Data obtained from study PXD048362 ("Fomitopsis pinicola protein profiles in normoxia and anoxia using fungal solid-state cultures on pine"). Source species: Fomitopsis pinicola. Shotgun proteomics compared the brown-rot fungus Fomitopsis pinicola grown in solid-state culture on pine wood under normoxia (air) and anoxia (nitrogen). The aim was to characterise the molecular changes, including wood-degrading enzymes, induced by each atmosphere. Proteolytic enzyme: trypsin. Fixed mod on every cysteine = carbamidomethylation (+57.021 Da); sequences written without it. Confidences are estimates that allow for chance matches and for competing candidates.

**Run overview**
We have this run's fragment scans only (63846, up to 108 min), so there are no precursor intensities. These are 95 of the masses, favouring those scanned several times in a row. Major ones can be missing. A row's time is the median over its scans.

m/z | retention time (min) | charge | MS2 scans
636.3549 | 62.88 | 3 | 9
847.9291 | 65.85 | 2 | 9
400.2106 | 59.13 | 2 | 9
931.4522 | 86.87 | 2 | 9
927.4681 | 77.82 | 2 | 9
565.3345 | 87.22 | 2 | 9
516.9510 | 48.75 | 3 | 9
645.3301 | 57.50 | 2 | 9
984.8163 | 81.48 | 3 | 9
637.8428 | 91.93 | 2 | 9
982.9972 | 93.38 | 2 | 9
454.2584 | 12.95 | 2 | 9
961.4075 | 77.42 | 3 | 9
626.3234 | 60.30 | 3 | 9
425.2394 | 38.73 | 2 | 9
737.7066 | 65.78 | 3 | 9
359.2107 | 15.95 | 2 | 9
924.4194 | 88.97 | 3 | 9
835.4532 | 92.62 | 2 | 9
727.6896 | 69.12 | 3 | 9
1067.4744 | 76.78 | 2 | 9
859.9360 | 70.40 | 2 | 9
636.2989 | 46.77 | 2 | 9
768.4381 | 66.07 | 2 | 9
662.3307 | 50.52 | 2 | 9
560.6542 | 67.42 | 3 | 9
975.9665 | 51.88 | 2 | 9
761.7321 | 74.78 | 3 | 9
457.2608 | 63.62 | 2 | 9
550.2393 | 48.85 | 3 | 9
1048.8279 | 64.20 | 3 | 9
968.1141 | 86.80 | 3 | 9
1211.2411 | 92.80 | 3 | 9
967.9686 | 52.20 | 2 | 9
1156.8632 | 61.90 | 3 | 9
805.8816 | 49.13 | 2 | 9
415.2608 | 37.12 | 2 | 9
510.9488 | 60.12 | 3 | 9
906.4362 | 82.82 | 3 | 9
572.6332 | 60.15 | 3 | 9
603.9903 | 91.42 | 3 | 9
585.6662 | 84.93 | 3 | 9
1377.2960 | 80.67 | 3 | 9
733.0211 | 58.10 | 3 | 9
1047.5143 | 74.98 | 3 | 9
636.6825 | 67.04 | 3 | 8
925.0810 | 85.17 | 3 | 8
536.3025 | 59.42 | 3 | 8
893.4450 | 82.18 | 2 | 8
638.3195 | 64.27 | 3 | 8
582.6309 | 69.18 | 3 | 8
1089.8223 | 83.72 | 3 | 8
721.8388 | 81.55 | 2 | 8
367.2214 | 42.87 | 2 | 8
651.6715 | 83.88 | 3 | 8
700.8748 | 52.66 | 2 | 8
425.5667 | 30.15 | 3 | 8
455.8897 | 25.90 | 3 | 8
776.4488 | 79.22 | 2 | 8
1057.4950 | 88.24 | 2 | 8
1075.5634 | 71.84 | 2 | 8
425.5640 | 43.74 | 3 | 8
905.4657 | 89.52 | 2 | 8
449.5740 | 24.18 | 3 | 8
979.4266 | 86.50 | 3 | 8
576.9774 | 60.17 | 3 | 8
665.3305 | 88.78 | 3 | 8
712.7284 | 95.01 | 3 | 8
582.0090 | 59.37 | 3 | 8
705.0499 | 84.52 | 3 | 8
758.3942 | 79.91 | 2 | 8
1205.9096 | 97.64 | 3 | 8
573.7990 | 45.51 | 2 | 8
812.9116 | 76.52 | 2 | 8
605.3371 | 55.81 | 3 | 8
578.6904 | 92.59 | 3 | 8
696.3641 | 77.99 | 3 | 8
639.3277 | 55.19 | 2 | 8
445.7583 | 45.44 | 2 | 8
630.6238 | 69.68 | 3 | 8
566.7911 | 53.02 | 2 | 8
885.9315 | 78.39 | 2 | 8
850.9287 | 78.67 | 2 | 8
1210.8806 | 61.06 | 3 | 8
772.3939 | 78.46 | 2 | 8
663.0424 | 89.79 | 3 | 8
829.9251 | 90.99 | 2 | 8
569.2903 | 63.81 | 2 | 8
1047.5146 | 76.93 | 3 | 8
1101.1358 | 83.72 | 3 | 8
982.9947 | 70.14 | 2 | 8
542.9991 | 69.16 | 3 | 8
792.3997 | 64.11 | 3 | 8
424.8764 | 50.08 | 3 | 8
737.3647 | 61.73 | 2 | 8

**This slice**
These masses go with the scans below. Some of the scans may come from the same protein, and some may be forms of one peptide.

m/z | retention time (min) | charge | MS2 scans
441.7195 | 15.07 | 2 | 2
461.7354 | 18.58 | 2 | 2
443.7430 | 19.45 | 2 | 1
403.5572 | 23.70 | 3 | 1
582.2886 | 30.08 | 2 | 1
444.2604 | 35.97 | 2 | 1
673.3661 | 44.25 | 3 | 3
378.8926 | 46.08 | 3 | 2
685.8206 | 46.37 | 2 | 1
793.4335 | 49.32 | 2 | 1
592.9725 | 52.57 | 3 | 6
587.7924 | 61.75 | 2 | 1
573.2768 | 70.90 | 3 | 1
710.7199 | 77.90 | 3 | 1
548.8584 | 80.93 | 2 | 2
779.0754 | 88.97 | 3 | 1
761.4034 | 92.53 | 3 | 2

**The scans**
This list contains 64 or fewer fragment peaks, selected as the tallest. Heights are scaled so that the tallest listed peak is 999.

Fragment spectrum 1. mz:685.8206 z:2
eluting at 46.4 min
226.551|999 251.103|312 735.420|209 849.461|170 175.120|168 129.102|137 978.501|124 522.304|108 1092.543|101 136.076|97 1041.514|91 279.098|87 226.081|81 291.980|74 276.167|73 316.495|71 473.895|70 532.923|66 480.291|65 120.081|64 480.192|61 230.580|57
Identified fragments: immonium F (120.08); immonium Y (136.08); y1 (175.12); a2 (251.10); y2 (276.17); b2 (279.10); y4 (522.30); y7 (735.42); y8 (849.46); y9 (978.50); y10 (1092.54)
Best match: DYNENGGVFVTR - firm
Protein: Transcription elongation factor SPT5 (FOMPIDRAFT_1035595, S8EE70, Fomitopsis schrenkii)

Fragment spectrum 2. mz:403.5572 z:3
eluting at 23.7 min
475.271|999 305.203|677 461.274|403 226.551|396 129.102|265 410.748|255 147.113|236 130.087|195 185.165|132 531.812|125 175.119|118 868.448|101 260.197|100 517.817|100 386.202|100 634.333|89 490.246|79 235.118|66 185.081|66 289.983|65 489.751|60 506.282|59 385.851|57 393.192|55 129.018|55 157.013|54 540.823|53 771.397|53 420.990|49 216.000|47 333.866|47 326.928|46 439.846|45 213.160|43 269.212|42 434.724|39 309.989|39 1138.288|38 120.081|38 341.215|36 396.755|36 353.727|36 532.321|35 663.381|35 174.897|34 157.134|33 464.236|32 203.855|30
Identified fragments: y1 (175.12); a2 (185.17); b2 (213.16); b3 (341.22); y6^2 (386.20); y3 (393.19); y7^2 (434.72); y8-H2O^2 (489.75); y8-NH3^2 (490.25); y4 (506.28); y5 (634.33); y6 (771.40); y7 (868.45)
Best match: LVQPHQISMR - firm
Protein: Transcription elongation factor SPT5 (FOMPIDRAFT_1035595, S8EE70, Fomitopsis schrenkii)

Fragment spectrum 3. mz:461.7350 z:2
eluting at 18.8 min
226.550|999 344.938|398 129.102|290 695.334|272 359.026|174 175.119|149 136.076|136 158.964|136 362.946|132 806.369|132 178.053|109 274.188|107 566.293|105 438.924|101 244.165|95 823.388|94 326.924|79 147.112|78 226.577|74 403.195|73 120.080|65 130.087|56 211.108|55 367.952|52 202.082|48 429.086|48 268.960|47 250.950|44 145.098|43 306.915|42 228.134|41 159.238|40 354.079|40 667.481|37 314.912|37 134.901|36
Identified fragments: immonium Y (136.08); y1 (175.12); b2-NH3 (211.11); b2 (228.13); y2 (274.19); y6-H2O^2 (403.20); y4 (566.29); y5 (695.33); y6-NH3 (806.37); y6 (823.39)
Best match: VQEYEVR - firm
Protein: aspartyl aminopeptidase (FOMPIDRAFT_1159750, S8EDY9, Fomitopsis schrenkii)

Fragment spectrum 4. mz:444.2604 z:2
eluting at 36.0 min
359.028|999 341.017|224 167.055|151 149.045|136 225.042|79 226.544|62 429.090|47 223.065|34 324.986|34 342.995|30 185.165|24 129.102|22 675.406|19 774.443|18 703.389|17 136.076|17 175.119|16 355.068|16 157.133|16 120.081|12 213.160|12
Identified fragments: a2 (157.13); y1 (175.12); y6 (703.39); y7 (774.44)
Best match: IANVMLAR - good
Protein: NAD-binding protein (FOMPIDRAFT_139945, S8FQ26, Fomitopsis schrenkii)

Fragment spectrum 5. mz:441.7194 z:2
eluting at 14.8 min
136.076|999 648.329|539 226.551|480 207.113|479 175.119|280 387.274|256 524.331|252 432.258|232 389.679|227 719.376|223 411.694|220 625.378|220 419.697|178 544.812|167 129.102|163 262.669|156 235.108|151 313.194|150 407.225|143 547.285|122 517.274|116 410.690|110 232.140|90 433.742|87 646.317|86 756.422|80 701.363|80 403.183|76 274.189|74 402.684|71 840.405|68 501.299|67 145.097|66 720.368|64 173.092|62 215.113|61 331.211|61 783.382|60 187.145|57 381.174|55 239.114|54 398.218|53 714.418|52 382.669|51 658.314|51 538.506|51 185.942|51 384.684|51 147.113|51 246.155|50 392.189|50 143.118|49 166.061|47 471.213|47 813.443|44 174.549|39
Identified fragments: immonium Y (136.08); AT-CO internal (145.10); AT internal (173.09); y1 (175.12); a2 (207.11); y2-NH3 (215.11); y2 (232.14); b2 (235.11); y3 (331.21); y4 (432.26); y5 (547.29); y6 (648.33); y7-H2O (701.36); y7 (719.38)
Best match: YATDTVGR - good
Protein: aspartyl aminopeptidase (FOMPIDRAFT_1159750, S8EDY9, Fomitopsis schrenkii)

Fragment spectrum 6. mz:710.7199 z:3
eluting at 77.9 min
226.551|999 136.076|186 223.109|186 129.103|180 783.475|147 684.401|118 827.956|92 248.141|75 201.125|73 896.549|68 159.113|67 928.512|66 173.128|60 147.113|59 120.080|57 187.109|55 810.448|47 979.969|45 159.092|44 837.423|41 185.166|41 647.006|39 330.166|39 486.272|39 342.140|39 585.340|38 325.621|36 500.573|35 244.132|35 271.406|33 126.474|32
Identified fragments: immonium F (120.08); a2 (248.14); y3 (330.17); y4 (486.27); y5 (585.34); y6 (684.40); y7 (783.48); y15^2 (827.96); y8 (896.55)
Best match: QFTVDELSADKLVVVRPVD - good
Protein: Transcription elongation factor SPT5 (FOMPIDRAFT_1035595, S8EE70, Fomitopsis schrenkii)

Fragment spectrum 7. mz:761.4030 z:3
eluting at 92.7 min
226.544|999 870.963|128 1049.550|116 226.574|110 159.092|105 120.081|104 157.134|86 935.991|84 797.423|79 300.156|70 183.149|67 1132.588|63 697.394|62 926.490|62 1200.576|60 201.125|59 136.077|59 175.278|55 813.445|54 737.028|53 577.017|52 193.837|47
Identified fragments: immonium F (120.08); a2 (157.13); b3 (300.16); y13^2 (797.42); y14^2 (870.96); y15-H2O^2 (926.49); y17^2 (1049.55)
Best match: ALDLEFSNRPLQIFSTFQR - tentative
Protein: Transcription elongation factor SPT5 (FOMPIDRAFT_1035595, S8EE70, Fomitopsis schrenkii), if the peptide is right

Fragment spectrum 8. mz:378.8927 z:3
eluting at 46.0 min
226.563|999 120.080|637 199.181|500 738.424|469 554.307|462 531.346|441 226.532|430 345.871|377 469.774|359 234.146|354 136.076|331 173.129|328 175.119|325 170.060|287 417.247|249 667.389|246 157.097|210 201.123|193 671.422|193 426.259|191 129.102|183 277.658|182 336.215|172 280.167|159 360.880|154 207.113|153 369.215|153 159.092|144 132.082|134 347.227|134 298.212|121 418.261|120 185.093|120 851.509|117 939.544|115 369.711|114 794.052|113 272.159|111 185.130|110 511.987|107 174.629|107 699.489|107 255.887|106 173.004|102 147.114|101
Identified fragments: y1 (175.12); SLA internal (272.16); y4^2 (277.66); LAI internal (298.21); y9^3 (345.87); PSLA internal (369.22); y3 (417.25); y7^2 (426.26); y8^2 (469.77); y4 (554.31); y5 (667.39); y6 (738.42); y7 (851.51)
Best match: VPSLAIHLER - firm
Protein: aspartyl aminopeptidase (FOMPIDRAFT_1159750, S8EDY9, Fomitopsis schrenkii)

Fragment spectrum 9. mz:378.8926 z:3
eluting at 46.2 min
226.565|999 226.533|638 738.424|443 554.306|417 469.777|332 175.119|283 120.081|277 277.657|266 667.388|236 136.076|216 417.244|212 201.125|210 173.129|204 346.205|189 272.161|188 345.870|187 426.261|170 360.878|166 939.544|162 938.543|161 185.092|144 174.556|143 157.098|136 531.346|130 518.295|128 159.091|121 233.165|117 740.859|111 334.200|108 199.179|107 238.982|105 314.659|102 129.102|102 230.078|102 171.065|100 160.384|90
Same precursor as scan 8 and at about the same time. Shared peaks include that scan's y3, y4, y4^2, y5, y6, y7^2, y8^2 and y9^3.
Identified fragments: y1 (175.12); SLA internal (272.16); y4^2 (277.66); y5^2 (334.20); y9^3 (345.87); y9^3+i (346.21); y3 (417.24); y7^2 (426.26); y8^2 (469.78); y9^2 (518.30); y4 (554.31); y5 (667.39); y6 (738.42); y8 (938.54); y8+i (939.54)
Best match: VPSLAIHLER - firm
Protein: aspartyl aminopeptidase (FOMPIDRAFT_1159750, S8EDY9, Fomitopsis schrenkii)

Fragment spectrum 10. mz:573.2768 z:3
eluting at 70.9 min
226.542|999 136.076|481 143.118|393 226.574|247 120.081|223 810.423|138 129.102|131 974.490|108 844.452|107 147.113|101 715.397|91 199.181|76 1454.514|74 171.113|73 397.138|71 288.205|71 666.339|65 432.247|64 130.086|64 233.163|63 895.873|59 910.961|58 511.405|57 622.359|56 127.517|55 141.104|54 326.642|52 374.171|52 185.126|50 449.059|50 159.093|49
Identified fragments: none
Best match: unassigned

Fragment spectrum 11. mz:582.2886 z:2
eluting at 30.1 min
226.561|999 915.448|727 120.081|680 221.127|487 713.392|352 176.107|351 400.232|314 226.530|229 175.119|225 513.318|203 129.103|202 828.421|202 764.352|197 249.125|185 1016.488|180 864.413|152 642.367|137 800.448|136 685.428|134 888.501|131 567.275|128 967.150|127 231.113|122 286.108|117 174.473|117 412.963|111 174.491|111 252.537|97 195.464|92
Identified fragments: immonium F (120.08); y1 (175.12); a2 (221.13); b2-H2O (231.11); b2 (249.13); y3 (400.23); y4 (513.32); y5 (642.37); y6 (713.39); b7 (764.35); y7 (828.42); y8 (915.45); y9 (1016.49)
Best match: FTSDAELPQR - firm
Protein: Transcription elongation factor SPT5 (FOMPIDRAFT_1035595, S8EE70, Fomitopsis schrenkii)

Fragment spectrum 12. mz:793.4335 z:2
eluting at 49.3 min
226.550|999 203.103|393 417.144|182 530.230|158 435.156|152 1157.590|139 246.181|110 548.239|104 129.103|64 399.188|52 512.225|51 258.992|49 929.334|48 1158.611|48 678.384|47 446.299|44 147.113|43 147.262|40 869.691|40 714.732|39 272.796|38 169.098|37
Identified fragments: y1-H2O (129.10); y1 (147.11); y10 (1158.61)
Best match: KWLTTLPQDIQDK - tentative
Protein: AB hydrolase-1 domain-containing protein (FOMPIDRAFT_1032930, S8DPU8, Fomitopsis schrenkii), if the peptide is right

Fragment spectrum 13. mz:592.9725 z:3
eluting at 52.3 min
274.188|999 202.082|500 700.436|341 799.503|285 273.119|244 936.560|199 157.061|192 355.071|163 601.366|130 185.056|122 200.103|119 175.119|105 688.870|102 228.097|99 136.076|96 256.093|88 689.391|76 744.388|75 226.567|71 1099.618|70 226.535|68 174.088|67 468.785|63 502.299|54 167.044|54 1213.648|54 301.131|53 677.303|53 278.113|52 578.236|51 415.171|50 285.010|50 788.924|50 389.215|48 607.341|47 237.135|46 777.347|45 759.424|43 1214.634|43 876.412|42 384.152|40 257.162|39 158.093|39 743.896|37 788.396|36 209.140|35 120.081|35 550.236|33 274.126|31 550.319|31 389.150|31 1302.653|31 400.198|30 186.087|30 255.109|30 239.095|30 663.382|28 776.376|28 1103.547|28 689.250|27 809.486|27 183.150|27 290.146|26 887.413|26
Identified fragments: immonium Y (136.08); y1-NH3 (158.09); a2 (174.09); y1 (175.12); b2-NH3 (185.06); NA internal (186.09); AQ internal (200.10); b2 (202.08); HV-CO internal (209.14); HV internal (237.14); b3-H2O (255.11); b3-NH3 (256.09); y2-NH3 (257.16); b3 (273.12); y2 (274.19); YN internal (278.11); YH internal (301.13); b4-NH3 (384.15); y3 (389.22); YHV internal (400.20); NYH internal (415.17); y8^2 (468.79); y4 (502.30); y9^2 (550.32); YNYH internal (578.24); y5 (601.37); y10^2 (607.34); y11^2 (688.87); y6 (700.44); y12-H2O^2 (743.90); y12-NH3^2 (744.39); y7 (799.50); y8 (936.56); y9 (1099.62)
Best match: SNAQYNYHVVVIDVR - firm
Protein: Endo-1,3-beta-glucanase-like protein (FOMPIDRAFT_156046, S8DRJ9, Fomitopsis schrenkii)

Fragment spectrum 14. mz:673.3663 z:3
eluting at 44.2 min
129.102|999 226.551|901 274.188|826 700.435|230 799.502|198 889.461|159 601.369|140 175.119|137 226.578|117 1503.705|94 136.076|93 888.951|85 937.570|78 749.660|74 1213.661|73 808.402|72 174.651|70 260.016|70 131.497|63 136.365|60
Compared with scan 13, the neutral mass is about 241.18 Da heavier. Recurring here: that scan's y1, y2, y5, y6 and y7.
Identified fragments: immonium Y (136.08); y1 (175.12); y2 (274.19); y5 (601.37); y6 (700.44); y7 (799.50); y15^2 (888.95); y15^2+i (889.46); y10 (1213.66)
Best match: IKSNAQYNYHVVVIDVR - good
Protein: Endo-1,3-beta-glucanase-like protein (FOMPIDRAFT_156046, S8DRJ9, Fomitopsis schrenkii)

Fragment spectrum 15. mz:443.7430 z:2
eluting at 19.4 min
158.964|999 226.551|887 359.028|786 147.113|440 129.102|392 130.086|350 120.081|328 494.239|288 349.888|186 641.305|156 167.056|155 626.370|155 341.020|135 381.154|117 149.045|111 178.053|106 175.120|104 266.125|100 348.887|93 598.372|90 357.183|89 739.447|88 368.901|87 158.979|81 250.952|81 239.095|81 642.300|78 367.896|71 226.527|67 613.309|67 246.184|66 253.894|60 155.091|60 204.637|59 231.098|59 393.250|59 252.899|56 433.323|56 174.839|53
Identified fragments: immonium F (120.08); y1-H2O (129.10); y1-NH3 (130.09); y1 (147.11); y2 (246.18); b2 (266.13); b3 (381.15); y3 (393.25); b4 (494.24); a5 (613.31); b5 (641.31)
Best match: HQDIFVK - firm
Protein: HD domain-containing protein (FOMPIDRAFT_1128019, S8DXC3, Fomitopsis schrenkii)

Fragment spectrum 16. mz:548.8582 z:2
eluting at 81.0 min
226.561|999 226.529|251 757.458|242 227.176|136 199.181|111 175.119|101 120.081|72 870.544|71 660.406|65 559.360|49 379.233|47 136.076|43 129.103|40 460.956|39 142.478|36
Identified fragments: y1 (175.12); a2 (199.18); b2 (227.18); y7^2 (379.23); y5 (559.36); y6 (660.41); y7 (757.46); y8 (870.54)
Best match: LLLPTILASR - firm
Protein: NAD-binding protein (FOMPIDRAFT_139945, S8FQ26, Fomitopsis schrenkii)

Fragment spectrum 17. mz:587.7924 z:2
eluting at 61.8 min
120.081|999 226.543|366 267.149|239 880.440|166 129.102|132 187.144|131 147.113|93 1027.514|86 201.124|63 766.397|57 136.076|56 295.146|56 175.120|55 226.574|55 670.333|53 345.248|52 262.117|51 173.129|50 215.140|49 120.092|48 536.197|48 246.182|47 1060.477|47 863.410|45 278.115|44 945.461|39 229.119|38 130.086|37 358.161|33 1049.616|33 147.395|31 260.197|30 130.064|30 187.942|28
Identified fragments: immonium F (120.08); y1-H2O (129.10); y1-NH3 (130.09); immonium Y (136.08); y1 (147.11); EV-CO internal (201.12); EV internal (229.12); y2 (246.18); FN internal (262.12); a2 (267.15); NY internal (278.12); b2 (295.15); y3 (345.25); EEV internal (358.16); NYEE internal (536.20); y6 (766.40); y7-NH3 (863.41); y7 (880.44); y8 (1027.51)
Best match: FFNYEEVVK - firm
Protein: Transcription elongation factor SPT5 (FOMPIDRAFT_1035595, S8EE70, Fomitopsis schrenkii)

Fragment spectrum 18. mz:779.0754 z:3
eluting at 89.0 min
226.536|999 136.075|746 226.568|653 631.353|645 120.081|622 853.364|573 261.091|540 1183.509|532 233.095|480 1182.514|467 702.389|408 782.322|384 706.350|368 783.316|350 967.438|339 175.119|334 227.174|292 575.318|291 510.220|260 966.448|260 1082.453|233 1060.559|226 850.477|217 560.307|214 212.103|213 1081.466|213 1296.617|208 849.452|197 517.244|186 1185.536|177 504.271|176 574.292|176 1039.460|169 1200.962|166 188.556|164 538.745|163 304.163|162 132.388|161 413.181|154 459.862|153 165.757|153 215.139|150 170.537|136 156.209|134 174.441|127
Identified fragments: immonium F (120.08); y1 (175.12); y5 (560.31); y11^2 (574.29); y6 (631.35); y7 (702.39); y8 (849.45); b10 (1060.56)
Best match: LGIVNSIFDTQSPNFAATANVR - good
Protein: Transcription elongation factor SPT5 (FOMPIDRAFT_1035595, S8EE70, Fomitopsis schrenkii)

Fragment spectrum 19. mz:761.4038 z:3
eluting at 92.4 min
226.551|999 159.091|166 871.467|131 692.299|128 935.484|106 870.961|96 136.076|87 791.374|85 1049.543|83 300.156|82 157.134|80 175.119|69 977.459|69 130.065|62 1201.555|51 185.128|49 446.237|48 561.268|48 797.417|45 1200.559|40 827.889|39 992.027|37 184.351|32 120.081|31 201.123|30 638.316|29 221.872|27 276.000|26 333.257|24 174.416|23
Identified fragments: immonium F (120.08); a2 (157.13); y1 (175.12); b2 (185.13); b3 (300.16); y14^2 (870.96); y14^2+i (871.47); y15^2 (935.48); y16^2 (992.03); y17^2 (1049.54)
Best match: ALDLEFSNRPLQIFSTFQR - good
Protein: Transcription elongation factor SPT5 (FOMPIDRAFT_1035595, S8EE70, Fomitopsis schrenkii)

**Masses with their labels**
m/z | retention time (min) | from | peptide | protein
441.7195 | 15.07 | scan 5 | YATDTVGR | aspartyl aminopeptidase (S8EDY9)
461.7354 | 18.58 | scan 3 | VQEYEVR | aspartyl aminopeptidase (S8EDY9)
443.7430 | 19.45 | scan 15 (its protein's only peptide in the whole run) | HQDIFVK | HD domain-containing protein (S8DXC3) (rests on one peptide)
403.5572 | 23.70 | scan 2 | LVQPHQISMR | Transcription elongation factor SPT5 (S8EE70)
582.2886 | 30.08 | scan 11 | FTSDAELPQR | Transcription elongation factor SPT5 (S8EE70)
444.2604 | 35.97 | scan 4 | IANVMLAR | NAD-binding protein (S8FQ26)
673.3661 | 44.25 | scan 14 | IKSNAQYNYHVVVIDVR | Endo-1,3-beta-glucanase-like protein (S8DRJ9)
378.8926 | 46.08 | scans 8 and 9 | VPSLAIHLER | aspartyl aminopeptidase (S8EDY9)
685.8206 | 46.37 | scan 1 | DYNENGGVFVTR | Transcription elongation factor SPT5 (S8EE70)
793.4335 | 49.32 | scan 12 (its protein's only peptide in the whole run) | KWLTTLPQDIQDK (uncertain) | AB hydrolase-1 domain-containing protein (S8DPU8), if the peptide is right (rests on one peptide)
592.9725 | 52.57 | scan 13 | SNAQYNYHVVVIDVR | Endo-1,3-beta-glucanase-like protein (S8DRJ9)
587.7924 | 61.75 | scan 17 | FFNYEEVVK | Transcription elongation factor SPT5 (S8EE70)
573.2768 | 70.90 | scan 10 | not assigned | -
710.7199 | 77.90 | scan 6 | QFTVDELSADKLVVVRPVD | Transcription elongation factor SPT5 (S8EE70)
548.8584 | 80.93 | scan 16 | LLLPTILASR | NAD-binding protein (S8FQ26)
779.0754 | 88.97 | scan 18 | LGIVNSIFDTQSPNFAATANVR | Transcription elongation factor SPT5 (S8EE70)
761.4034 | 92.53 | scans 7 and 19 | ALDLEFSNRPLQIFSTFQR | Transcription elongation factor SPT5 (S8EE70)

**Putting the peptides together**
- Scans 1, 2, 6, 11, 17, 18 and 19: 7 peptides of Transcription elongation factor SPT5 (FOMPIDRAFT_1035595, S8EE70, Fomitopsis schrenkii). These scans cover residues 152-161, 193-211, 338-346, 576-585, 634-645, 992-1013 and 1073-1091 of its 1091 residues. Scan 7 may belong here too.
- Scans 3, 5, 8 and 9: 3 peptides of aspartyl aminopeptidase (FOMPIDRAFT_1159750, S8EDY9, Fomitopsis schrenkii). These scans cover residues 157-166, 381-388 and 402-408 of its 474 residues.
- Scans 4 and 16: 2 peptides of NAD-binding protein (FOMPIDRAFT_139945, S8FQ26, Fomitopsis schrenkii). These scans cover residues 147-156 and 204-211 of its 317 residues.
- Scans 13 and 14: 2 peptides of Endo-1,3-beta-glucanase-like protein (FOMPIDRAFT_156046, S8DRJ9, Fomitopsis schrenkii). These scans cover residues 94-110 of its 322 residues.